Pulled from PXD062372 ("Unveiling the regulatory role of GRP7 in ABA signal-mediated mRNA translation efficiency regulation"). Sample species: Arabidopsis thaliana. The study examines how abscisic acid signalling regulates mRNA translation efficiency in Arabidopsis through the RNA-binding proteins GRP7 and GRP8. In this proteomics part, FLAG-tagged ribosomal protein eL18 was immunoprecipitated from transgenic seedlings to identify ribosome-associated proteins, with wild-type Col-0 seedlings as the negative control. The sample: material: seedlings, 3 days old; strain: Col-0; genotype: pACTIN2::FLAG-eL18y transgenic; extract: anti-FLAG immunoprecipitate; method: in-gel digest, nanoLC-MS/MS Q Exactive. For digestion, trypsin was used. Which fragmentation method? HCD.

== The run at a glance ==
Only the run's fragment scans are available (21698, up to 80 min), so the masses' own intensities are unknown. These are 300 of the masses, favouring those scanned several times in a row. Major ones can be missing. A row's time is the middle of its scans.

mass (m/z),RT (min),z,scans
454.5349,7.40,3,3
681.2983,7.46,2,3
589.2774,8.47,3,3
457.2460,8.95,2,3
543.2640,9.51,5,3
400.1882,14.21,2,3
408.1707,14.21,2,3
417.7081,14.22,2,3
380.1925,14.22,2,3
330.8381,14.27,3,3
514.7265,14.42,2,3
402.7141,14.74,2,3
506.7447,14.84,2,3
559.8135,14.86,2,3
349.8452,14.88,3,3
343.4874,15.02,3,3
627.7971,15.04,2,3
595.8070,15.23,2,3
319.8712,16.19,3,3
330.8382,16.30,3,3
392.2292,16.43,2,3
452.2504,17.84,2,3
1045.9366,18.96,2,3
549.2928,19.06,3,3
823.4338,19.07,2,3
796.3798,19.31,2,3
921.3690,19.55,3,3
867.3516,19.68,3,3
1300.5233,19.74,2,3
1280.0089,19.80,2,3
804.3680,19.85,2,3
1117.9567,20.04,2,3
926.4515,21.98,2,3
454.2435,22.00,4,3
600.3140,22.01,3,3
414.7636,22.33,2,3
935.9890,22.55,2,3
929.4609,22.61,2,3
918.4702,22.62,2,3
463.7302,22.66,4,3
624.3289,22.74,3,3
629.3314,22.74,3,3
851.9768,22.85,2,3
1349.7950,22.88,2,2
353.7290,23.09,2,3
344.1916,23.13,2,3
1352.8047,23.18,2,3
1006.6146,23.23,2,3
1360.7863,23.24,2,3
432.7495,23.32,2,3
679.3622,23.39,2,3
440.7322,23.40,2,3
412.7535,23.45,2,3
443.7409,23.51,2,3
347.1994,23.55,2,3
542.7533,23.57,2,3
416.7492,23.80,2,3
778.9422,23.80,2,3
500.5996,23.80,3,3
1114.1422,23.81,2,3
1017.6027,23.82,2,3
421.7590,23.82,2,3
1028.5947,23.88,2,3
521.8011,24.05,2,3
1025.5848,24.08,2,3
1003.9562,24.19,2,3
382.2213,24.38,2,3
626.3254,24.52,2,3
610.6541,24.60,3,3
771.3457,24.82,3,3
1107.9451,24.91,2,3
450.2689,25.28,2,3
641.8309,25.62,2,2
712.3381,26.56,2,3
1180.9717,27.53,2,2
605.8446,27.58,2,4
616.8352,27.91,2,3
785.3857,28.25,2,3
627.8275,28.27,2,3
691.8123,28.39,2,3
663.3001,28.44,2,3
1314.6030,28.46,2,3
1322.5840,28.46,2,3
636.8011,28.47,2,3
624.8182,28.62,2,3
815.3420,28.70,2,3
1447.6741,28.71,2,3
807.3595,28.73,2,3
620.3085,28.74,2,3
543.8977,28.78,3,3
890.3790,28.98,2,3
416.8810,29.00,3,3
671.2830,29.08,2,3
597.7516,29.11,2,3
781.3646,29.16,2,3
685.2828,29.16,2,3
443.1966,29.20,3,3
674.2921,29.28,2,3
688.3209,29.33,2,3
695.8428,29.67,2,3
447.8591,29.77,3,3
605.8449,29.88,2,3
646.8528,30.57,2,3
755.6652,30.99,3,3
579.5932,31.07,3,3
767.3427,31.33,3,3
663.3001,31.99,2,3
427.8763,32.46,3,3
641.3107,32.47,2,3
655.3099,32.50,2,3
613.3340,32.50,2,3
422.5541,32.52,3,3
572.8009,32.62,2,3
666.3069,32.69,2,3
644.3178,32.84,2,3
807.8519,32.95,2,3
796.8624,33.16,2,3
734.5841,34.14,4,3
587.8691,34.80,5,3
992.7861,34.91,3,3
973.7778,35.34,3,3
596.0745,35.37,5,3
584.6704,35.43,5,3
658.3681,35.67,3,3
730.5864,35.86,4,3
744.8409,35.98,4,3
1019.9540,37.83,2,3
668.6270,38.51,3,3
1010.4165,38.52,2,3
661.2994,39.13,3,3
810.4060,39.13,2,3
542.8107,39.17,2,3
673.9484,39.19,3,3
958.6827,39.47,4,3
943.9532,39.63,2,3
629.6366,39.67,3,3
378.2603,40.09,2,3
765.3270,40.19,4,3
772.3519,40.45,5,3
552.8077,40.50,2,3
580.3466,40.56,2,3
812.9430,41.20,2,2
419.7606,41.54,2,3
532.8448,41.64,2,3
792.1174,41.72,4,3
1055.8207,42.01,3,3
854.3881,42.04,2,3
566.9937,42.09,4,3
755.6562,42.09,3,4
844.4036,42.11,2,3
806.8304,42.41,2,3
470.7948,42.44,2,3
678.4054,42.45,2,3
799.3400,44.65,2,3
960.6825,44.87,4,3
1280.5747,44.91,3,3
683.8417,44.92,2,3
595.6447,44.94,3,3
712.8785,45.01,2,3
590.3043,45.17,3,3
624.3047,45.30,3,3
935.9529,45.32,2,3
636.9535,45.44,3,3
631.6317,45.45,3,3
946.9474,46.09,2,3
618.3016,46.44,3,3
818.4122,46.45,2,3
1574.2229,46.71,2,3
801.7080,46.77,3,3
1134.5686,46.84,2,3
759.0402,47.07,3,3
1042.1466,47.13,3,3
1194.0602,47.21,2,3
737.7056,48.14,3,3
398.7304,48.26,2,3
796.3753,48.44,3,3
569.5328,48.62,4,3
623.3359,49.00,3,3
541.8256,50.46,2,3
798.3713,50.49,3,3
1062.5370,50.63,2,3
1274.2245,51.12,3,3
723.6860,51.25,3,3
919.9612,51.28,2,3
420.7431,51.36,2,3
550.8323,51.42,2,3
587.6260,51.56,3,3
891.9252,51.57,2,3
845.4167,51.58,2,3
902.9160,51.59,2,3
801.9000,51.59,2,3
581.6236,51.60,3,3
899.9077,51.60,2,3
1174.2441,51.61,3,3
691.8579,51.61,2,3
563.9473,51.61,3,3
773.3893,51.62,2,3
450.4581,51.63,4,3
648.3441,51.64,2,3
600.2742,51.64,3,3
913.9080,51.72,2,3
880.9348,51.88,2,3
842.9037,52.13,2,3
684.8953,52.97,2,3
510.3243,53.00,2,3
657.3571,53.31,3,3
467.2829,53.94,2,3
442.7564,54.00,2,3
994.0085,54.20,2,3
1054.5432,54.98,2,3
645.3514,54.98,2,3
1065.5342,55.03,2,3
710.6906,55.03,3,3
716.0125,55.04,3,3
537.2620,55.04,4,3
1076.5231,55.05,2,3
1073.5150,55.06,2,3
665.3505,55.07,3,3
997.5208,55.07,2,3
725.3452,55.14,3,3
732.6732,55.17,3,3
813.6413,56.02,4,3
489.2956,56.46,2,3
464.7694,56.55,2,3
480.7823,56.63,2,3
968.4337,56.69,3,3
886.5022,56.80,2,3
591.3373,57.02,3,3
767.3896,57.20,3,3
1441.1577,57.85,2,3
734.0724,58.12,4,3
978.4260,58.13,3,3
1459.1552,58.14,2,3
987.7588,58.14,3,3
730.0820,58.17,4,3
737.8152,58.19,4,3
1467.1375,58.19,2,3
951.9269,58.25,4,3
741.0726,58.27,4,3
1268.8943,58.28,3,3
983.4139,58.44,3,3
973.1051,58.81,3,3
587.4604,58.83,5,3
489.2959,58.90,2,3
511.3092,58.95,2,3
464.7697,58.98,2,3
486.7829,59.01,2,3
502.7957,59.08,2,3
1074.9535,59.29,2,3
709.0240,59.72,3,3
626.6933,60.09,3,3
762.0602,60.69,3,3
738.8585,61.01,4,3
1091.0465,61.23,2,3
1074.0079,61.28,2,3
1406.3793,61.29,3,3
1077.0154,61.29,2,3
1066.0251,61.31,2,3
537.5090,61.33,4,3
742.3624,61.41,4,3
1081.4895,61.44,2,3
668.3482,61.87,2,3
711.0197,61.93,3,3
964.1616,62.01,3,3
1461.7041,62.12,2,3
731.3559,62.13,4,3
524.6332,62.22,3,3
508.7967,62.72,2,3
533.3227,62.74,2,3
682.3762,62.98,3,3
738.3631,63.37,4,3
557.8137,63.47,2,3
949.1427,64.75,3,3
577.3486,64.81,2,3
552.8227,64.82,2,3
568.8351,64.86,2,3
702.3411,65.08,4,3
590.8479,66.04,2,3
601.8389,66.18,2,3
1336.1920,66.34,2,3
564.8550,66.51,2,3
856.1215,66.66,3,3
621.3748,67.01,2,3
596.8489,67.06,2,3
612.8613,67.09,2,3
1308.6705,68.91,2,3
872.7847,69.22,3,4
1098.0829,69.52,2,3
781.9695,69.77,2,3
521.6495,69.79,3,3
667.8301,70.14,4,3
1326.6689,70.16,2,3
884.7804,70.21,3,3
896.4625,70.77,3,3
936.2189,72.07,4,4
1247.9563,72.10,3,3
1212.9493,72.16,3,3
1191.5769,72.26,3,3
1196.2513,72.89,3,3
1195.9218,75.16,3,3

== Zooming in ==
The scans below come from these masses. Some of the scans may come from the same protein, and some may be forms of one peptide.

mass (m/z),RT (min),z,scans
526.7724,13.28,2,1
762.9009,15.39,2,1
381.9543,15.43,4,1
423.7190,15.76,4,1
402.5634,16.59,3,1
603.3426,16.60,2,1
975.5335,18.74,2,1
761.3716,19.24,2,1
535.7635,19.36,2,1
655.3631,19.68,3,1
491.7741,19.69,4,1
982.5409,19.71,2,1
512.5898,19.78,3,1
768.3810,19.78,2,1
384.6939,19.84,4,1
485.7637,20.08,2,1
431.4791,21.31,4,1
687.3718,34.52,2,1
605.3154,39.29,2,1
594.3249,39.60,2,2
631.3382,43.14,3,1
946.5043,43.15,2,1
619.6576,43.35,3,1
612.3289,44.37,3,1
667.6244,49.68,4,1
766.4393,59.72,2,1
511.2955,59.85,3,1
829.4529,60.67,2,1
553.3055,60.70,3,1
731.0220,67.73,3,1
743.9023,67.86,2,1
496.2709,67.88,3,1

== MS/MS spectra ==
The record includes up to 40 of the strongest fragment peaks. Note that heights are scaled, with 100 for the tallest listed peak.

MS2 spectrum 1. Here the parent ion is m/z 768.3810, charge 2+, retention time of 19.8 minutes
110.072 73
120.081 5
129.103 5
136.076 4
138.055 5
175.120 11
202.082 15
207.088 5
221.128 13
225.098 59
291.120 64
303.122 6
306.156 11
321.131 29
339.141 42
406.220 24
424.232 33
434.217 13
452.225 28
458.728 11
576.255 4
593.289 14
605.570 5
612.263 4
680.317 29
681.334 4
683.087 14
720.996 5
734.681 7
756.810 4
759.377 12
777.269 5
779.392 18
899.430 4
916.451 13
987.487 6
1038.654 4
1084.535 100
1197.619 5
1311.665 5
Peak assignments: 110.072 (imm(H)) | 120.081 (imm(F)) | 175.120 (y1) | 202.082 (int. SN) | 207.088 (b2-H2O) | 225.098 (b2) | 306.156 (int. PAH) | 321.131 (b3-H2O) | 339.141 (b3) | 424.232 (a4) | 434.217 (b4-H2O) | 452.225 (b4) | 458.728 (y7^2+) | 576.255 (y4-NH3) | 593.289 (y4) | 680.317 (y5) | 681.334 (b12^2+) | 759.377 (parent-H2O^2+) | 779.392 (y6) | 899.430 (y7-NH3) | 916.451 (y7) | 987.487 (y8) | 1084.535 (y9) | 1197.619 (y10) | 1311.665 (y11)
Top hit: HSNIPAHVSPC(pam)FR [moderate]

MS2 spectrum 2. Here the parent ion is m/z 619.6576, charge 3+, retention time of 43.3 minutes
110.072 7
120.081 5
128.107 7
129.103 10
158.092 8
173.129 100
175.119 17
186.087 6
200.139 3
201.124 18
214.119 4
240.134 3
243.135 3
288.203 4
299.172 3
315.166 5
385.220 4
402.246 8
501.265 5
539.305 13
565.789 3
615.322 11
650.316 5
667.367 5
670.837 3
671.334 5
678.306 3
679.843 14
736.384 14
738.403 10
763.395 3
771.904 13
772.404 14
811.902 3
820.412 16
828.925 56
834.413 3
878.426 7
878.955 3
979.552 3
Peak assignments: 110.072 (imm(H)) | 158.092 (y1-NH3) | 173.129 (a2) | 175.119 (y1) | 186.087 (int. NA) | 201.124 (b2) | 214.119 (int. VN) | 243.135 (int. LE) | 288.203 (y2) | 299.172 (int. NAL) | 315.166 (b3) | 385.220 (y3-NH3) | 402.246 (y3) | 539.305 (y4) | 565.789 (y9^2+) | 615.322 (y10^2+) | 667.367 (y5) | 670.837 (y11-H2O^2+) | 671.334 (y11-NH3^2+) | 679.843 (y11^2+) | 736.384 (y12^2+) | 738.403 (y6) | 763.395 (y13-NH3^2+) | 771.904 (y13^2+) | 772.404 (y13^2+ M+1) | 820.412 (y14-NH3^2+) | 828.925 (y14^2+) | 878.426 (b8) | 979.552 (y8)
Top hit: TVNALEVELQAQHNLR and a sodium ion in place of a proton (+21.982 Da), position not fixed by the fragments [strong]

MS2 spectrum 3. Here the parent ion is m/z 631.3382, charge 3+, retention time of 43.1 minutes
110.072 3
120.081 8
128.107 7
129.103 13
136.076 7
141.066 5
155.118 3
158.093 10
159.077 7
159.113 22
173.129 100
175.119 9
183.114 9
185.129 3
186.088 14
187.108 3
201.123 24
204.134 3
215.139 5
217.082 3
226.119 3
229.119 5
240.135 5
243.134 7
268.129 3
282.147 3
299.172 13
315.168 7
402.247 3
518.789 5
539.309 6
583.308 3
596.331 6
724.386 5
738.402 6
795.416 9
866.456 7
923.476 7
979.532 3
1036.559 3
Against scan 2, the neutral mass is about 35.04 Da heavier. Shared peaks include scan 2's b2, b3, y1 and y3. Moved by the same mass, divided by the ion's charge: scan 2's y9^2+ to 583.308.
Peak assignments: 110.072 (imm(H)) | 158.093 (y1-NH3) | 173.129 (a2) | 175.119 (y1) | 183.114 (b2-H2O) | 185.129 (int. AL) | 186.088 (int. NA) | 201.123 (b2) | 215.139 (int. LE-CO) | 229.119 (int. EV) | 243.134 (int. LE) | 299.172 (int. NAL) | 315.168 (b3) | 402.247 (y3) | 518.789 (y8^2+) | 583.308 (y9^2+) | 596.331 (y4) | 724.386 (y5) | 795.416 (y6) | 923.476 (y7) | 1036.559 (y8)
Top hit: TVNALEVELQAQH(cam)NLR [moderate]

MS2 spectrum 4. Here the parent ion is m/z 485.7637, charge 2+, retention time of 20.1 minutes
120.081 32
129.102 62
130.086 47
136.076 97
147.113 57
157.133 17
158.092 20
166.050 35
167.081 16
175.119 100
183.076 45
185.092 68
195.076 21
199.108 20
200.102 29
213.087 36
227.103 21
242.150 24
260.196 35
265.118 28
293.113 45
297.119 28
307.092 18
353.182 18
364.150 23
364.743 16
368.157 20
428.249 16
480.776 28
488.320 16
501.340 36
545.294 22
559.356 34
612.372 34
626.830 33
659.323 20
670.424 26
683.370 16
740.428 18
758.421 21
Peak assignments: 129.102 (y1-H2O) | 130.086 (y1-NH3) | 147.113 (y1) | 185.092 (a2) | 195.076 (b2-H2O) | 213.087 (b2) | 242.150 (int. GAL) | 260.196 (y2) | 428.249 (y8^2+) | 501.340 (y5) | 612.372 (y6-NH3) | 740.428 (y7-H2O)
Top hit: DPEQGALLK [very strong]

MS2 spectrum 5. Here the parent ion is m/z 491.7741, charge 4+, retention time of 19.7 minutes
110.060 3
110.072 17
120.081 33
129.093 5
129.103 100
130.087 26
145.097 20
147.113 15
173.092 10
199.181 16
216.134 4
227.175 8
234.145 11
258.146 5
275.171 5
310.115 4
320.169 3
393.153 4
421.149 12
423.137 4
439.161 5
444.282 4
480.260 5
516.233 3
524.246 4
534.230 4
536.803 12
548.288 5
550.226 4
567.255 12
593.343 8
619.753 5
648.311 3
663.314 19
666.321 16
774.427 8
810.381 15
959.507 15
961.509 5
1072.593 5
Peak assignments: 110.072 (imm(H)) | 129.103 (y1-H2O) | 130.087 (y1-NH3) | 147.113 (y1) | 216.134 (y2-H2O) | 234.145 (y2) | 310.115 (int. GDH) | 439.161 (int. EGDH) | 444.282 (y4) | 480.260 (y8^2+) | 516.233 (int. GQC(cam)R(me)) | 536.803 (y9^2+) | 593.343 (y10^2+) | 648.311 (b6-H2O) | 666.321 (b6) | 774.427 (y6) | 959.507 (y8) | 1072.593 (y9)
Top hit: VKEGDHIIIGQC(cam)R(me)PLSK [weak]; VKEGDHLIIGQC(cam)R(me)PLSK [weak]

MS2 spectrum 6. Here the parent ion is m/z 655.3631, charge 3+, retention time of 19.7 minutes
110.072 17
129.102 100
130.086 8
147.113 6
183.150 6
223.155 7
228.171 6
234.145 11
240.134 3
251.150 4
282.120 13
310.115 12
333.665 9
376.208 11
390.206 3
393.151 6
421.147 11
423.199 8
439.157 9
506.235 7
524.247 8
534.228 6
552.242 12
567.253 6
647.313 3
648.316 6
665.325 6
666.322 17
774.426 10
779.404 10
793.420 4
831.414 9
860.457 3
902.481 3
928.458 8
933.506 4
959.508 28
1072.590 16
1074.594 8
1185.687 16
Peak assignments: 110.072 (imm(H)) | 129.102 (y1-H2O) | 130.086 (y1-NH3) | 147.113 (y1) | 228.171 (b2) | 234.145 (y2) | 310.115 (int. GDH) | 333.665 (b6^2+) | 390.206 (b7^2+) | 423.199 (int. GDHI) | 439.157 (int. EGDH) | 648.316 (b6-H2O) | 666.322 (b6) | 774.426 (y6) | 779.404 (b7) | 860.457 (y15-NH3^2+) | 902.481 (y7) | 959.508 (y8) | 1072.590 (y9) | 1185.687 (y10)
Top hit: VKEGDHIIIGQC(cam)R(me)PLSK [weak]; VKEGDHLIIGQC(cam)R(me)PLSK [weak]

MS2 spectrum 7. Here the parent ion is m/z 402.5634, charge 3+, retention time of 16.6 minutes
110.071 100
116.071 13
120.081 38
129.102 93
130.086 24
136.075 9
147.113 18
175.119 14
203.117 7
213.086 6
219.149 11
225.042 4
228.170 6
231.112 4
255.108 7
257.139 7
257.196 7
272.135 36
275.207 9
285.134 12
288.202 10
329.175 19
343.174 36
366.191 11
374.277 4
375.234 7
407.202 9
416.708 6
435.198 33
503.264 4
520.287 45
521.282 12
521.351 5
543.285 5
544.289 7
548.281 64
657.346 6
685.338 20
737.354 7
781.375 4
Peak assignments: 110.071 (imm(H)) | 120.081 (imm(F)) | 129.102 (y1-H2O) | 130.086 (y1-NH3) | 136.075 (imm(Y)) | 147.113 (y1) | 228.170 (int. VK) | 255.108 (b2-NH3) | 257.139 (int. HF-CO) | 257.196 (y2-H2O) | 272.135 (b2) | 275.207 (y2) | 285.134 (int. HF) | 343.174 (b5^2+) | 374.277 (y3) | 407.202 (a3) | 416.708 (b6^2+) | 435.198 (b3) | 520.287 (a4) | 521.282 (b8-H2O^2+) | 548.281 (b4) | 657.346 (a5) | 685.338 (b5)
Top hit: RDYLHFVKK [very strong]

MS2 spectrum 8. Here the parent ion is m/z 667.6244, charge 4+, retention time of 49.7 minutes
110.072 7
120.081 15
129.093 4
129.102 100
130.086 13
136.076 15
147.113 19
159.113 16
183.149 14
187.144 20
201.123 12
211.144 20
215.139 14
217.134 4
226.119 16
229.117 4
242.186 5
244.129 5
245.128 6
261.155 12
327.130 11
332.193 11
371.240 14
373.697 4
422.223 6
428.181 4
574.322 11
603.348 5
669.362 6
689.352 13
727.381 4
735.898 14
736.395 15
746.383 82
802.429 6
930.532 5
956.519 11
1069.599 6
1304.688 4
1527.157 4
Peak assignments: 129.102 (y1-H2O) | 130.086 (y1-NH3) | 136.076 (imm(Y)) | 147.113 (y1) | 183.149 (int. PL-CO) | 187.144 (a2) | 201.123 (int. LD-CO) | 211.144 (int. PL) | 215.139 (b2) | 229.117 (int. LD) | 242.186 (int. IK) | 244.129 (y2-NH3) | 261.155 (y2) | 327.130 (int. PND) | 332.193 (y3) | 371.240 (b3) | 373.697 (b6^2+) | 422.223 (b7^2+) | 428.181 (int. PNDT) | 574.322 (y5) | 689.352 (y6) | 727.381 (y13-NH3^2+) | 735.898 (y13^2+) | 736.395 (y13^2+ M+1) | 746.383 (b6) | 802.429 (y7) | 930.532 (y8) | 956.519 (b8) | 1069.599 (b9)
Top hit: TIRYPDPLIKPNDTIKLDLEANK [very strong]

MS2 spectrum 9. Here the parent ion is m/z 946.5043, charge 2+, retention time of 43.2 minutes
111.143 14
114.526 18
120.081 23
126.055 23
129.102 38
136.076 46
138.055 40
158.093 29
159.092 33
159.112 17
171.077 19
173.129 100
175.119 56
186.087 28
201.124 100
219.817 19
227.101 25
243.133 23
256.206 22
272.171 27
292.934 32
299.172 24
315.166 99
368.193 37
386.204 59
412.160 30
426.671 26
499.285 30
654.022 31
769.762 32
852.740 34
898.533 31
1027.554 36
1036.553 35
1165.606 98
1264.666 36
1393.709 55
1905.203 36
Against scan 2, the neutral mass is about 35.04 Da heavier. Recurring here: scan 2's b2, b3 and y1.
Peak assignments: 158.093 (y1-NH3) | 173.129 (a2) | 175.119 (y1) | 186.087 (int. NA) | 201.124 (b2) | 243.133 (int. LE) | 299.172 (int. NAL) | 315.166 (b3) | 368.193 (b4-H2O) | 386.204 (b4) | 499.285 (b5) | 1036.553 (y8) | 1165.606 (y9) | 1264.666 (y10) | 1393.709 (y11)
Top hit: TVNALEVELQAQH(cam)NLR [moderate]

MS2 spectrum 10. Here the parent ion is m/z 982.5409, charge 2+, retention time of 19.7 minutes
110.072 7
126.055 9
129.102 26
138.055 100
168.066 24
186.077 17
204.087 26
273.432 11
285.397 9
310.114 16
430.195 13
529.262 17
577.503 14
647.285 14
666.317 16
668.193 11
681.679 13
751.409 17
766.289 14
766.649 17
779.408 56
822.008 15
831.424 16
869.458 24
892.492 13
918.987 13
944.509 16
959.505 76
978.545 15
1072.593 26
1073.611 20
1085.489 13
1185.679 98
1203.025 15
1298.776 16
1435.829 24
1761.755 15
Peak assignments: 110.072 (imm(H)) | 129.102 (y1-H2O) | 310.114 (int. GDH) | 430.195 (int. KEGD) | 529.262 (b5) | 666.317 (b6) | 751.409 (a7) | 779.408 (b7) | 892.492 (b8) | 959.505 (y8) | 1072.593 (y9) | 1185.679 (y10) | 1298.776 (y11) | 1435.829 (y12)
Top hit: VKEGDHIIIGQC(cam)R(me)PLSK [very weak]; VKEGDHLIIGQC(cam)R(me)PLSK [very weak]

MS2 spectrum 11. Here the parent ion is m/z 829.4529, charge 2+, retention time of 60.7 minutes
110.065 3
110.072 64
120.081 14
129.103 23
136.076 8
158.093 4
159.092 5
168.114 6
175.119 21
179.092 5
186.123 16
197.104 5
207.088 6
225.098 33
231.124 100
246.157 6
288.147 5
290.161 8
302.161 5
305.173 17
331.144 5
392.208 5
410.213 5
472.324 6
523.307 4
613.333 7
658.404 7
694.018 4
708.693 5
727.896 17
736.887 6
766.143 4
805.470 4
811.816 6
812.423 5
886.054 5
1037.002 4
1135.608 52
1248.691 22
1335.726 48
Peak assignments: 110.072 (imm(H)) | 120.081 (imm(F)) | 158.093 (y1-NH3) | 159.092 (imm(W)) | 168.114 (b2-H2O) | 175.119 (y1) | 186.123 (b2) | 197.104 (int. HS-CO) | 207.088 (int. HS-H2O) | 225.098 (int. HS) | 246.157 (y2) | 305.173 (b3-H2O) | 331.144 (int. IGC(cam)) | 392.208 (b4-H2O) | 410.213 (b4) | 472.324 (y4) | 658.404 (y5) | 727.896 (y12-H2O^2+) | 736.887 (y12^2+) | 805.470 (y6) | 1135.608 (y9) | 1248.691 (y10) | 1335.726 (y11)
Top hit: GKHSIGC(cam)LFWLLAR [very strong]

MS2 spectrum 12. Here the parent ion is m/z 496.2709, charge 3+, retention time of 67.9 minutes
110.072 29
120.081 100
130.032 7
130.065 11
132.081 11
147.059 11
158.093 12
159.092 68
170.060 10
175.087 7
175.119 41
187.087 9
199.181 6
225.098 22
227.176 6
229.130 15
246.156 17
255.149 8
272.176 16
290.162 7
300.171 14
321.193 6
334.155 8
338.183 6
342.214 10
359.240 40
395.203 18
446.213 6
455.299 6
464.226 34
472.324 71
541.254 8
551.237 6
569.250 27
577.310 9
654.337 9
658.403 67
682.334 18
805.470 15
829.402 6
Relative to scan 11, this peptide measures about 171.10 Da lighter. Shared peaks include scan 11's y1, y2, y4, y5 and y6.
Peak assignments: 110.072 (imm(H)) | 120.081 (imm(F)) | 158.093 (y1-NH3) | 159.092 (imm(W)) | 175.119 (y1) | 199.181 (int. LL-CO) | 225.098 (b2) | 227.176 (int. LL) | 229.130 (y2-NH3) | 246.156 (y2) | 272.176 (int. WL-CO) | 300.171 (int. WL) | 321.193 (y5-NH3^2+) | 334.155 (int. FW) | 338.183 (b3) | 342.214 (y3-NH3) | 359.240 (y3) | 395.203 (b4) | 455.299 (y4-NH3) | 472.324 (y4) | 541.254 (a5) | 551.237 (b5-H2O) | 569.250 (b5) | 654.337 (a6) | 658.403 (y5) | 682.334 (b6) | 805.470 (y6) | 829.402 (b7)
Top hit: HSIGC(pam)LFWLLAR [strong]

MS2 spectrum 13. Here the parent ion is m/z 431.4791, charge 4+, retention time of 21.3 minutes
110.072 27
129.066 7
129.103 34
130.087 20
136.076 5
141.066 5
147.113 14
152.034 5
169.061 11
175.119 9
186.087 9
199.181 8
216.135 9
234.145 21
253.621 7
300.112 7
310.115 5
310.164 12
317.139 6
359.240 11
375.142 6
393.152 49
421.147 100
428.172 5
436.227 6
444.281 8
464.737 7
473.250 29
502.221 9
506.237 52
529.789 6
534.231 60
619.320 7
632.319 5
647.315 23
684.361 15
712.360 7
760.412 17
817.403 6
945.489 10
Peak assignments: 110.072 (imm(H)) | 129.103 (y1-H2O) | 130.087 (y1-NH3) | 147.113 (y1) | 169.061 (b2-H2O) | 186.087 (int. GQ) | 216.135 (y2-H2O) | 234.145 (y2) | 310.115 (int. GDH) | 317.139 (int. C(cam)R) | 421.147 (b4-H2O) | 436.227 (y7-NH3^2+) | 444.281 (y4) | 464.737 (y8-NH3^2+) | 473.250 (y8^2+) | 502.221 (int. GQC(cam)R) | 529.789 (y9^2+) | 534.231 (b5-H2O) | 647.315 (b6-H2O) | 760.412 (y6) | 945.489 (y8)
Top hit: EGDHIIIGQC(cam)RPLSK [weak]; EGDHLIIGQC(cam)RPLSK [weak]

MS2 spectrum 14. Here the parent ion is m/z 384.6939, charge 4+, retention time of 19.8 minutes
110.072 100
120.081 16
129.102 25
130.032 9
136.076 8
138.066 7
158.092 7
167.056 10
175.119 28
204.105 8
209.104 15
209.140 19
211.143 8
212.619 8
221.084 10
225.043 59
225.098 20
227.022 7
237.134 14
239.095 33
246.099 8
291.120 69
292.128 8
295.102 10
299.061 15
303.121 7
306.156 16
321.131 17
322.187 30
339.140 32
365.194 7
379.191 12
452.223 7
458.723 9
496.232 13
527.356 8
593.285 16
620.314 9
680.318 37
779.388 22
Peak assignments: 110.072 (imm(H)) | 120.081 (imm(F)) | 158.092 (y1-NH3) | 175.119 (y1) | 209.104 (int. AH) | 209.140 (int. HV-CO) | 211.143 (int. IP) | 225.098 (b2) | 237.134 (int. HV) | 306.156 (y7^3+) | 321.131 (b3-H2O) | 322.187 (y2) | 339.140 (b3) | 379.191 (b7^2+) | 452.223 (b4) | 458.723 (y7^2+) | 496.232 (y3) | 593.285 (y4) | 620.314 (b6) | 680.318 (y5) | 779.388 (y6)
Top hit: HSNIPAHVSPC(pam)FR [strong]

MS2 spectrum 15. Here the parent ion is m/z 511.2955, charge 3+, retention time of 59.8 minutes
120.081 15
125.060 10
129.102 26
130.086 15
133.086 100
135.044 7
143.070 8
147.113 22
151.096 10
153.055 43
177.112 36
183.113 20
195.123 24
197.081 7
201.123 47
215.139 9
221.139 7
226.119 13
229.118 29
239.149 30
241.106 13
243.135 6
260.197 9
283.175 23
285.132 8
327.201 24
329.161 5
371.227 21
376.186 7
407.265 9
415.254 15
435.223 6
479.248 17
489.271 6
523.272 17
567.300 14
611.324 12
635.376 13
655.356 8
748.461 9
Peak assignments: 120.081 (imm(F)) | 129.102 (y1-H2O) | 130.086 (y1-NH3) | 147.113 (y1) | 201.123 (a2) | 229.118 (b2) | 260.197 (y2) | 376.186 (int. VEF) | 407.265 (y3) | 489.271 (int. IVEF) | 635.376 (y5) | 748.461 (y6)
Top hit: LDLEANKIVEFIK [very strong]

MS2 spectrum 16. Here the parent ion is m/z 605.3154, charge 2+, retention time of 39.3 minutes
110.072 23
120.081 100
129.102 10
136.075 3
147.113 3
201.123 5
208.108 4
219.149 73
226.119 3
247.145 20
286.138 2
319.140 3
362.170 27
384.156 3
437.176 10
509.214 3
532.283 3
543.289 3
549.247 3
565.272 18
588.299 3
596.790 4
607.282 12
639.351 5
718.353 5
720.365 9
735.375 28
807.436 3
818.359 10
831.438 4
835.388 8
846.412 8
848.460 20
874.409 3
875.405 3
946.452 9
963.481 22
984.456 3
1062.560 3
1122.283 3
Peak assignments: no ion series assigned
Top hit: unknown

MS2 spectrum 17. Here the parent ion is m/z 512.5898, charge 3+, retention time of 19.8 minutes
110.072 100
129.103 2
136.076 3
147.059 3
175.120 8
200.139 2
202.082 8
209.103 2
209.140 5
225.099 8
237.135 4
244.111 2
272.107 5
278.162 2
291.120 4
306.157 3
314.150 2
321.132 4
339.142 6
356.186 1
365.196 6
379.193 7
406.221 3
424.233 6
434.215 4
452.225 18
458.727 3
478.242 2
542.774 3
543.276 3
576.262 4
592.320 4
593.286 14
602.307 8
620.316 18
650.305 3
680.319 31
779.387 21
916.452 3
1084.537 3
The same neutral mass as scan 14, at another charge and at about the same time. Shared peaks include scan 14's b4, b6, b7^2+, y1, y4, y5, y6 and y7^2+.
Peak assignments: 110.072 (imm(H)) | 175.120 (y1) | 202.082 (int. SN) | 209.103 (int. AH) | 209.140 (int. HV-CO) | 225.099 (b2) | 237.135 (int. HV) | 244.111 (int. PC(pam)-CO) | 272.107 (int. PC(pam)) | 306.157 (int. PAH) | 321.132 (b3-H2O) | 339.142 (b3) | 379.193 (b7^2+) | 424.233 (a4) | 434.215 (b4-H2O) | 452.225 (b4) | 458.727 (y7^2+) | 542.774 (y9^2+) | 543.276 (y9^2+ M+1) | 576.262 (y4-NH3) | 592.320 (a6) | 593.286 (y4) | 602.307 (b6-H2O) | 620.316 (b6) | 680.319 (y5) | 779.387 (y6) | 916.452 (y7) | 1084.537 (y9)
Top hit: HSNIPAHVSPC(pam)FR [moderate]

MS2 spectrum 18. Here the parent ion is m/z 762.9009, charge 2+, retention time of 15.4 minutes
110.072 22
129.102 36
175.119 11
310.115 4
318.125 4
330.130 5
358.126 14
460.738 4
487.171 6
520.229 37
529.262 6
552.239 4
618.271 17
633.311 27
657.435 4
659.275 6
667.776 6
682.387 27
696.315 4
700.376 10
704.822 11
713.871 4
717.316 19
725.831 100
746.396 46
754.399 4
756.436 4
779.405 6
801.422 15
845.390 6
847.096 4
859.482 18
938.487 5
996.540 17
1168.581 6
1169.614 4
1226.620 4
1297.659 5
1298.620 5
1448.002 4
Peak assignments: 110.072 (imm(H)) | 175.119 (y1) | 310.115 (int. GDH) | 318.125 (y2-NH3) | 520.229 (y4) | 529.262 (b5) | 633.311 (y5) | 746.396 (y6) | 779.405 (b7) | 859.482 (y7) | 996.540 (y8) | 1168.581 (y10)
Top hit: VKEGDHIIIGQC(cam)R [weak]; VKEGDHLIIGQC(cam)R [weak]; KVEGDHIIIGQC(cam)R [very weak]

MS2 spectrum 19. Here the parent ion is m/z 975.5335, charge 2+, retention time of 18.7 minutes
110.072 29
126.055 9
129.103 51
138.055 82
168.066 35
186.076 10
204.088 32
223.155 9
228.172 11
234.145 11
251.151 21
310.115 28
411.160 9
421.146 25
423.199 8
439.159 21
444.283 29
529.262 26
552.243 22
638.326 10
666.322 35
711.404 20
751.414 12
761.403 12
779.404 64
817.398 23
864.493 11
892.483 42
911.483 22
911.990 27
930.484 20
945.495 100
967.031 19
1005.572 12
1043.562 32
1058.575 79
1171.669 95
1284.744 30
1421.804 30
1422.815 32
Peak assignments: 110.072 (imm(H)) | 129.103 (y1-H2O) | 223.155 (int. HI-CO) | 228.172 (b2) | 234.145 (y2) | 251.151 (int. HI) | 310.115 (int. GDH) | 423.199 (int. GDHI) | 439.159 (int. EGDH) | 444.283 (y4) | 529.262 (b5) | 638.326 (a6) | 666.322 (b6) | 711.404 (y12^2+) | 751.414 (a7) | 761.403 (b7-H2O) | 779.404 (b7) | 864.493 (a8) | 892.483 (b8) | 945.495 (y8) | 967.031 (parent-NH3^2+) | 1005.572 (b9) | 1058.575 (y9) | 1171.669 (y10) | 1284.744 (y11) | 1421.804 (y12) | 1422.815 (y12 M+1)
Top hit: VKEGDHIIIGQC(cam)RPLSK [weak]; VKEGDHLIIGQC(cam)RPLSK [weak]; KVEGDHIIIGQC(cam)RPLSK [very weak]

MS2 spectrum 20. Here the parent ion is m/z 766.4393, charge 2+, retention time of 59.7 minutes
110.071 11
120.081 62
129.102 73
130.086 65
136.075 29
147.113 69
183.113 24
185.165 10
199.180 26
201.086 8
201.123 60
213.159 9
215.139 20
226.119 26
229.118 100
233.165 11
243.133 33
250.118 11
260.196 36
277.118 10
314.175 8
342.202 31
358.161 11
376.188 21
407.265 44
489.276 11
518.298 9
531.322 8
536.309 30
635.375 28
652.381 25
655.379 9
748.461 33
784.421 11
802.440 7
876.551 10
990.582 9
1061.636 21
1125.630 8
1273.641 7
Same neutral mass as scan 15, at another charge and at about the same time. The peaks in common include scan 15's b2, y1, y2, y3, y5 and y6.
Peak assignments: 120.081 (imm(F)) | 129.102 (y1-H2O) | 130.086 (y1-NH3) | 147.113 (y1) | 185.165 (int. IV-CO) | 201.086 (int. EA) | 201.123 (a2) | 213.159 (int. IV) | 215.139 (int. LE-CO) | 229.118 (b2) | 243.133 (int. LE) | 260.196 (y2) | 277.118 (int. EF) | 342.202 (b3) | 358.161 (int. DLE) | 376.188 (int. VEF) | 407.265 (y3) | 518.298 (y4-H2O) | 531.322 (y9^2+) | 536.309 (y4) | 635.375 (y5) | 652.381 (y11^2+) | 748.461 (y6) | 784.421 (b7) | 876.551 (y7) | 1061.636 (y9)
Top hit: LDLEANKIVEFIK [very strong]

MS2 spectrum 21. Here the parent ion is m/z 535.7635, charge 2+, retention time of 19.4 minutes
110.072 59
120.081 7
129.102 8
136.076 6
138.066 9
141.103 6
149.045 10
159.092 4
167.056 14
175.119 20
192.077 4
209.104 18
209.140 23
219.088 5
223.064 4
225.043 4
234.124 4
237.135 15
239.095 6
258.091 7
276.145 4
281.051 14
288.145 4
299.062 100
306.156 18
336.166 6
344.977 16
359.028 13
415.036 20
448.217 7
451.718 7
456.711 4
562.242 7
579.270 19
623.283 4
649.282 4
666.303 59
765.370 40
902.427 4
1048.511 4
Peak assignments: 110.072 (imm(H)) | 120.081 (imm(F)) | 141.103 (a2) | 175.119 (y1) | 209.104 (int. AH) | 209.140 (int. HV-CO) | 237.135 (int. HV) | 258.091 (int. PC(cam)) | 288.145 (b3-H2O) | 306.156 (b3) | 451.718 (y7^2+) | 562.242 (y4-NH3) | 579.270 (y4) | 649.282 (y5-NH3) | 666.303 (y5) | 765.370 (y6) | 902.427 (y7)
Top hit: PAHVSPC(cam)FR [very strong]

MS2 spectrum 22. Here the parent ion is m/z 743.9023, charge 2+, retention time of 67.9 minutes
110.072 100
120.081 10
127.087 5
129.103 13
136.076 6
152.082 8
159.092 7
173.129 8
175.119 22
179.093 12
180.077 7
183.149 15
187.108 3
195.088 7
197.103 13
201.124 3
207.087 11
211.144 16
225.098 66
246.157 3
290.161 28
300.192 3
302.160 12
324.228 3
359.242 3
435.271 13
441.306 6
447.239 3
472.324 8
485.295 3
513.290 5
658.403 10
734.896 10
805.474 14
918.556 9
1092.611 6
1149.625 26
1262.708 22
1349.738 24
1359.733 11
Same neutral mass as scan 12, in a different charge state and at about the same time. The peaks in common include that scan's b2, y1, y2, y3, y4, y5 and y6.
Peak assignments: 110.072 (imm(H)) | 120.081 (imm(F)) | 159.092 (imm(W)) | 173.129 (int. SI-CO) | 175.119 (y1) | 197.103 (a2) | 201.124 (int. SI) | 207.087 (b2-H2O) | 225.098 (b2) | 246.157 (y2) | 359.242 (y3) | 447.239 (int. LFW) | 472.324 (y4) | 658.403 (y5) | 734.896 (parent-H2O^2+) | 805.474 (y6) | 918.556 (y7) | 1092.611 (y8) | 1149.625 (y9) | 1262.708 (y10) | 1349.738 (y11)
Top hit: HSIGC(pam)LFWLLAR [strong]

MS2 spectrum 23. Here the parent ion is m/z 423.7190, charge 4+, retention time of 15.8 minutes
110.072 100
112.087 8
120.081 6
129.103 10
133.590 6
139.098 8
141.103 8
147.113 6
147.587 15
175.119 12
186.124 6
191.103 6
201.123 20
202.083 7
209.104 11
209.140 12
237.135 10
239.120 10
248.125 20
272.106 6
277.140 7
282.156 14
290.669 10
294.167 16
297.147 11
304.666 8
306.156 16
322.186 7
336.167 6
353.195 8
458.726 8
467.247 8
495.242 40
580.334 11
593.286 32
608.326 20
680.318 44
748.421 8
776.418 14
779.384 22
Relative to scan 14, this peptide measures about 156.10 Da heavier. Recurring here: scan 14's y1, y2, y4, y5, y6, y7^2+ and y7^3+. Shifted by that mass: that scan's b3 to 495.242 (b4 here), b4 to 608.326 (b5 here), b6 to 776.418 (b7 here).
Peak assignments: 110.072 (imm(H)) | 112.087 (imm(R-NH3)) | 120.081 (imm(F)) | 147.587 (b2^2+) | 175.119 (y1) | 191.103 (b3^2+) | 202.083 (int. SN) | 209.104 (int. AH) | 209.140 (int. HV-CO) | 237.135 (int. HV) | 239.120 (b4-H2O^2+) | 248.125 (b4^2+) | 272.106 (int. PC(pam)) | 277.140 (b2-NH3) | 294.167 (b2) | 297.147 (y4^2+) | 304.666 (b5^2+) | 306.156 (y7^3+) | 322.186 (y2) | 353.195 (b6^2+) | 458.726 (y7^2+) | 467.247 (a4) | 495.242 (b4) | 580.334 (a5) | 593.286 (y4) | 608.326 (b5) | 680.318 (y5) | 748.421 (a7) | 776.418 (b7) | 779.384 (y6)
Top hit: RHSNIPAHVSPC(pam)FR [moderate]

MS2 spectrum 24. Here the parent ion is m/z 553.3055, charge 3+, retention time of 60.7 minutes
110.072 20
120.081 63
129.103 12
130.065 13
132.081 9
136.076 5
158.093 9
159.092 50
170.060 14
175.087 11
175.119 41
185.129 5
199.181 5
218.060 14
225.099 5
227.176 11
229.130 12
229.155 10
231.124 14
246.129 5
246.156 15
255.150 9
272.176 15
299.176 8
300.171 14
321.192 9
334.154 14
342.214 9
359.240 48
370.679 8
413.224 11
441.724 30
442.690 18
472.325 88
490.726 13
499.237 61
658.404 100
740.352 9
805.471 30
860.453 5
Same neutral mass as scan 11, in a different charge state and at about the same time. Recurring here: scan 11's y1, y2, y4, y5 and y6.
Peak assignments: 110.072 (imm(H)) | 120.081 (imm(F)) | 158.093 (y1-NH3) | 159.092 (imm(W)) | 175.119 (y1) | 185.129 (int. LA) | 199.181 (int. LL-CO) | 218.060 (int. GC(cam)) | 225.099 (int. HS) | 227.176 (int. LL) | 229.130 (y2-NH3) | 246.156 (y2) | 272.176 (int. WL-CO) | 300.171 (int. WL) | 321.192 (y5-NH3^2+) | 334.154 (int. FW) | 342.214 (y3-NH3) | 359.240 (y3) | 370.679 (b7^2+) | 472.325 (y4) | 658.404 (y5) | 740.352 (b7) | 805.471 (y6)
Top hit: GKHSIGC(cam)LFWLLAR [very strong]

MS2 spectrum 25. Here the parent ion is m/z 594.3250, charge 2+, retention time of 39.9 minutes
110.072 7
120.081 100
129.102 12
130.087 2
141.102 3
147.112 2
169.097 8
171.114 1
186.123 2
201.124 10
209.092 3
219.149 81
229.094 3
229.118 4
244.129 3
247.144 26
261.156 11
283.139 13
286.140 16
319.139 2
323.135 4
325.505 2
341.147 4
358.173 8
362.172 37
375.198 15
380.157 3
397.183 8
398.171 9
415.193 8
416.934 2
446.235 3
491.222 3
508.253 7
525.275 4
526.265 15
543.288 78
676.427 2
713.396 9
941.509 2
Peak assignments: 120.081 (imm(F)) | 129.102 (y1-H2O) | 130.087 (y1-NH3) | 141.102 (int. PA-CO) | 147.112 (y1) | 169.097 (int. PA) | 171.114 (int. IG) | 201.124 (int. DI-CO) | 219.149 (a2) | 229.094 (int. NN) | 229.118 (int. DI) | 244.129 (y2-NH3) | 247.144 (b2) | 261.156 (y2) | 283.139 (int. PAN) | 286.140 (int. DIG) | 358.173 (y3-NH3) | 362.172 (b3) | 375.198 (y3) | 397.183 (int. PANN) | 446.235 (y4) | 526.265 (y5-NH3) | 543.288 (y5) | 713.396 (y7) | 941.509 (y9)
Top hit: FVDIGIPANNK [very strong]

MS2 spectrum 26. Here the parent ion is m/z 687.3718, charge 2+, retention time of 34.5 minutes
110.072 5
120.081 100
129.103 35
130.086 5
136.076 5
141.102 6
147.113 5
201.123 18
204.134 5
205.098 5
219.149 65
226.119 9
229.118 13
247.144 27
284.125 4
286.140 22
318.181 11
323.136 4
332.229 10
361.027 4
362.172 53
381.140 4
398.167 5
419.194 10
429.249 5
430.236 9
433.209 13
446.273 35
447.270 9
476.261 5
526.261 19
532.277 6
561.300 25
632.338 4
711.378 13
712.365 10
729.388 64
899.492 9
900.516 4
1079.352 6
Compared with scan 25, this peptide measures about 186.09 Da heavier. Recurring here: that scan's b2, b3 and y1. Shifted by that mass: scan 25's y3 to 561.300 (y5 here), y4 to 632.338 (y6 here), y5 to 729.388 (y7 here), y7 to 899.492 (y9 here).
Peak assignments: 120.081 (imm(F)) | 129.103 (y1-H2O) | 130.086 (y1-NH3) | 147.113 (y1) | 201.123 (int. DI-CO) | 204.134 (y2) | 219.149 (a2) | 229.118 (int. DI) | 247.144 (b2) | 284.125 (int. PAN(deam)) | 286.140 (int. DIG) | 332.229 (y3) | 362.172 (b3) | 398.167 (int. PAN(deam)N) | 429.249 (y4-NH3) | 446.273 (y4) | 526.261 (int. PAN(deam)NK) | 532.277 (b5) | 561.300 (y5) | 632.338 (y6) | 712.365 (y7-NH3) | 729.388 (y7) | 899.492 (y9)
Top hit: FVDIGIPAN(deam)NKGK [strong]

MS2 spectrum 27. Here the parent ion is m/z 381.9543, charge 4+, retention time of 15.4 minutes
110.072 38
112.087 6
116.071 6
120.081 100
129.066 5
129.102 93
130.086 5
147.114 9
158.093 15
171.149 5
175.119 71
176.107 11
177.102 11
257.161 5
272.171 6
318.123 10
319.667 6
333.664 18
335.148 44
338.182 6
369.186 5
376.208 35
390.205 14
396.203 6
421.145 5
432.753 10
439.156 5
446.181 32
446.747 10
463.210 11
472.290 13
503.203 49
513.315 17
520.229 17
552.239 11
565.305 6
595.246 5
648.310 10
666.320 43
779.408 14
Peak assignments: 110.072 (imm(H)) | 112.087 (imm(R-NH3)) | 158.093 (y1-NH3) | 175.119 (y1) | 318.123 (y2-NH3) | 333.664 (b6^2+) | 335.148 (y2) | 390.205 (b7^2+) | 439.156 (int. EGDH) | 446.181 (y3-NH3) | 446.747 (b8^2+) | 463.210 (y3) | 503.203 (y4-NH3) | 520.229 (y4) | 648.310 (b6-H2O) | 666.320 (b6) | 779.408 (b7)
Top hit: VKEGDHIIIGQC(cam)R [weak]; VKEGDHLIIGQC(cam)R [weak]

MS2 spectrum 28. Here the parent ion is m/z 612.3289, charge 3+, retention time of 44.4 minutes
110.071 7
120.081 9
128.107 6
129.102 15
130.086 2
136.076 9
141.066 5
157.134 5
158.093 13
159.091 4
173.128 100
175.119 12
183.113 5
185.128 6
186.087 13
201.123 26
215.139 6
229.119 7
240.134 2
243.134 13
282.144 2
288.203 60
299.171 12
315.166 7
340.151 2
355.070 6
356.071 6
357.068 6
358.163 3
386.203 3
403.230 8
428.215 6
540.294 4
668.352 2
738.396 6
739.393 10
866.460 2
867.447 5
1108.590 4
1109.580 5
Compared with scan 2, the neutral mass is about 21.99 Da lighter. The peaks in common include scan 2's b2, b3, y1, y2 and y6.
Peak assignments: 110.071 (imm(H)) | 157.134 (int. AL-CO) | 158.093 (y1-NH3) | 173.128 (a2) | 175.119 (y1) | 183.113 (b2-H2O) | 185.128 (int. AL) | 186.087 (int. NA) | 201.123 (b2) | 215.139 (int. LE-CO) | 229.119 (int. EV) | 243.134 (int. LE) | 288.203 (y2) | 299.171 (int. NAL) | 315.166 (b3) | 340.151 (int. EVE-H2O) | 358.163 (int. EVE) | 386.203 (b4) | 428.215 (int. NALE) | 738.396 (y6) | 866.460 (y7) | 1108.590 (y9)
Top hit: TVNALEVELQAQHNLR [very strong]

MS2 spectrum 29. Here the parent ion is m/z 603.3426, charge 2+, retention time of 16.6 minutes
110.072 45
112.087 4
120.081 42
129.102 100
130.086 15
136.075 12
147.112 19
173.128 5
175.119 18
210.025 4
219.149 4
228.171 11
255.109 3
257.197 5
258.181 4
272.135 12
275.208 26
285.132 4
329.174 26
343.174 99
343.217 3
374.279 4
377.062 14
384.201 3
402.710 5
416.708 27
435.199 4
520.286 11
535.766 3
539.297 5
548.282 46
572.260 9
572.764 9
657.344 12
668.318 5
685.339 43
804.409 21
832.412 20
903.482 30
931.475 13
Same neutral mass as scan 7, in a different charge state and at about the same time. Recurring here: that scan's b3, b4, b5, b5^2+, b6^2+, y1, y2 and y3.
Peak assignments: 110.072 (imm(H)) | 112.087 (imm(R-NH3)) | 120.081 (imm(F)) | 129.102 (y1-H2O) | 130.086 (y1-NH3) | 136.075 (imm(Y)) | 147.112 (y1) | 228.171 (int. VK) | 255.109 (b2-NH3) | 257.197 (y2-H2O) | 258.181 (y2-NH3) | 272.135 (b2) | 275.208 (y2) | 285.132 (int. HF) | 343.174 (b5^2+) | 374.279 (y3) | 384.201 (int. HFV) | 416.708 (b6^2+) | 435.199 (b3) | 520.286 (a4) | 548.282 (b4) | 657.344 (a5) | 668.318 (b5-NH3) | 685.339 (b5) | 804.409 (a6) | 832.412 (b6) | 903.482 (a7) | 931.475 (b7)
Top hit: RDYLHFVKK [very strong]

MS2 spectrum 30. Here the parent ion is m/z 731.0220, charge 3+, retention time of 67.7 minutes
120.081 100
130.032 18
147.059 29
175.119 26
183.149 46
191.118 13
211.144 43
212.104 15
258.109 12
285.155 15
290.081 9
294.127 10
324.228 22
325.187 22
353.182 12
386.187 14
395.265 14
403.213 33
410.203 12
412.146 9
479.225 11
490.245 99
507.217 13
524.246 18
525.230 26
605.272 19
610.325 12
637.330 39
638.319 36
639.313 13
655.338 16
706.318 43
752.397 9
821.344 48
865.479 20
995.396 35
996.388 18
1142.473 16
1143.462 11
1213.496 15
Peak assignments: 120.081 (imm(F)) | 175.119 (y1) | 183.149 (int. IP-CO) | 211.144 (int. IP) | 258.109 (b3) | 285.155 (int. LGN) | 290.081 (int. C(pam)D) | 324.228 (int. IPI) | 325.187 (int. NIP) | 353.182 (b4-H2O) | 386.187 (y3-NH3) | 395.265 (int. PIIA) | 403.213 (y3) | 410.203 (b5-H2O) | 490.245 (y4) | 524.246 (b6-H2O) | 525.230 (b6-NH3) | 605.272 (y5) | 637.330 (b7-H2O) | 638.319 (b7-NH3) | 655.338 (b7) | 706.318 (y6) | 752.397 (b8) | 821.344 (y7) | 865.479 (b9) | 995.396 (y8) | 1142.473 (y9) | 1213.496 (y10)
Top hit: EGALGNIPIIAFC(pam)DTDSPMR [strong]

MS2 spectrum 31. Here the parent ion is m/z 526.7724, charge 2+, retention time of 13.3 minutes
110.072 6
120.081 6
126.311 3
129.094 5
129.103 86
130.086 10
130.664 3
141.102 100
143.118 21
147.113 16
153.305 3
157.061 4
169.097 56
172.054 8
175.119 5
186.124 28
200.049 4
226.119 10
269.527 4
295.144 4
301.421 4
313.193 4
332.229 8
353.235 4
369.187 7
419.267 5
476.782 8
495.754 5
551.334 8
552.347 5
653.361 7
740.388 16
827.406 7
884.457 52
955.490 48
Peak assignments: 120.081 (imm(F)) | 129.103 (y1-H2O) | 130.086 (y1-NH3) | 141.102 (a2) | 147.113 (y1) | 169.097 (b2) | 186.124 (int. GK) | 226.119 (b3) | 295.144 (b4-H2O) | 332.229 (y3) | 653.361 (y6) | 740.388 (y7) | 884.457 (y9) | 955.490 (y10)
Top hit: PAGSSSSFGKK [very strong]

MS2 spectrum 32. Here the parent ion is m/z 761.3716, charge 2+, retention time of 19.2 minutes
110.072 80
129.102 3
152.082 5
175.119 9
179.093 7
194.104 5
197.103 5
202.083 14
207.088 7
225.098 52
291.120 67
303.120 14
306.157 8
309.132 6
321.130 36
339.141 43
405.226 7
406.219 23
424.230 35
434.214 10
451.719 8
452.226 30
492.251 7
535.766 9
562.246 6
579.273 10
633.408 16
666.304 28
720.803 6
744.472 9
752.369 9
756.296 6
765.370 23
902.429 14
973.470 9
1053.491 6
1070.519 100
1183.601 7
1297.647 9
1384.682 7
Against scan 14, this peptide measures about 14.02 Da lighter. Recurring here: scan 14's b2, b3, b4 and y1. Shifted by that mass, divided by the ion's charge: that scan's y4 to 579.273, y5 to 666.304, y6 to 765.370, y7^2+ to 451.719.
Peak assignments: 110.072 (imm(H)) | 175.119 (y1) | 197.103 (a2) | 202.083 (int. SN) | 207.088 (b2-H2O) | 225.098 (b2) | 306.157 (int. PAH) | 321.130 (b3-H2O) | 339.141 (b3) | 405.226 (int. PAHV) | 424.230 (a4) | 434.214 (b4-H2O) | 451.719 (y7^2+) | 452.226 (b4) | 535.766 (y9^2+) | 562.246 (y4-NH3) | 579.273 (y4) | 666.304 (y5) | 752.369 (parent-H2O^2+) | 765.370 (y6) | 902.429 (y7) | 973.470 (y8) | 1053.491 (y9-NH3) | 1070.519 (y9) | 1183.601 (y10) | 1297.647 (y11) | 1384.682 (y12)
Top hit: HSNIPAHVSPC(cam)FR [very strong]

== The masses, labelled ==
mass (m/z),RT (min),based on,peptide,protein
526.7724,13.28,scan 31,PAGSSSSFGKK,RPS11A
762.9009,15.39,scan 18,VKEGDHIIIGQC(cam)R (I or L uncertain),RPS11A
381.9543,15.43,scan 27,VKEGDHIIIGQC(cam)R (I or L uncertain),RPS11A
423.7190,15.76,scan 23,RHSNIPAHVSPC(pam)FR (uncertain),"RPS11A (or a close relative), if the peptide is right"
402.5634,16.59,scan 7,RDYLHFVKK,RPS11A (or a close relative)
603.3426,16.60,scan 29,RDYLHFVKK,RPS11A (or a close relative)
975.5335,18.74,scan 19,VKEGDHIIIGQC(cam)RPLSK (I or L uncertain),RPS11A
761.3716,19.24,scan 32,HSNIPAHVSPC(cam)FR,RPS11A (or a close relative)
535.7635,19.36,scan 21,PAHVSPC(cam)FR,RPS11A (or a close relative)
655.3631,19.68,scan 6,VKEGDHIIIGQC(cam)R(me)PLSK (I or L uncertain),RPS11A
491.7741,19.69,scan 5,VKEGDHIIIGQC(cam)R(me)PLSK (I or L uncertain),RPS11A
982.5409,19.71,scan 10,VKEGDHIIIGQC(cam)R(me)PLSK (only a guess),"RPS11A, if the peptide is right"
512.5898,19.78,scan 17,HSNIPAHVSPC(pam)FR (uncertain),"RPS11A (or a close relative), if the peptide is right"
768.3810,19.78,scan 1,HSNIPAHVSPC(pam)FR (uncertain),"RPS11A (or a close relative), if the peptide is right"
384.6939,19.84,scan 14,HSNIPAHVSPC(pam)FR,RPS11A (or a close relative)
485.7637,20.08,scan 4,DPEQGALLK,LHCB5
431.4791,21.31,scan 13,EGDHIIIGQC(cam)RPLSK (I or L uncertain),RPS11A
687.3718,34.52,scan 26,FVDIGIPAN(deam)NKGK,RPSaA (or a close relative)
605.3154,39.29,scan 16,unknown,-
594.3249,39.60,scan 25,FVDIGIPANNK,RPSaA (or a close relative)
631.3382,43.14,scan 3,TVNALEVELQAQH(cam)NLR (uncertain),-
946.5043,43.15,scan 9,TVNALEVELQAQH(cam)NLR (uncertain),-
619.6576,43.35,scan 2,"TVNALEVELQAQHNLR plus a sodium ion in place of a proton (+21.982 Da), site not determined",-
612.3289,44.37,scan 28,TVNALEVELQAQHNLR,-
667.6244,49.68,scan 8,TIRYPDPLIKPNDTIKLDLEANK,RPS4D
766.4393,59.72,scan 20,LDLEANKIVEFIK,RPS4D
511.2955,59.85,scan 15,LDLEANKIVEFIK,RPS4D
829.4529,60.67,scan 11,GKHSIGC(cam)LFWLLAR,RPSaA (or a close relative)
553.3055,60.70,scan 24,GKHSIGC(cam)LFWLLAR,RPSaA (or a close relative)
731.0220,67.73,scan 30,EGALGNIPIIAFC(pam)DTDSPMR,RPSaA
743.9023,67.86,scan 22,HSIGC(pam)LFWLLAR,RPSaA (or a close relative)
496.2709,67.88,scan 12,HSIGC(pam)LFWLLAR,RPSaA (or a close relative)

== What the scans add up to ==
- Scans 5, 6, 7, 13, 14, 18, 19, 21, 27, 29, 31 and 32: 7 peptides of Small ribosomal subunit protein uS17z (RPS11A, P16181). These scans cover residues 89-97, 105-134 and 145-155 of its 160 residues. 3 of the peptides could also come from a close relative. Scans 1, 10, 17 and 23 may belong here too.
- Scans 8, 15 and 20: 2 peptides of Small ribosomal subunit protein eS4x (RPS4D, Q8VYK6). These scans cover residues 146-174 of its 262 residues.
- Scans 11, 12, 22, 24, 25, 26 and 30: 5 peptides of Small ribosomal subunit protein uS2z (RPSaA, Q08682). These scans cover residues 140-184 of its 298 residues. 4 of the peptides could also come from a close relative.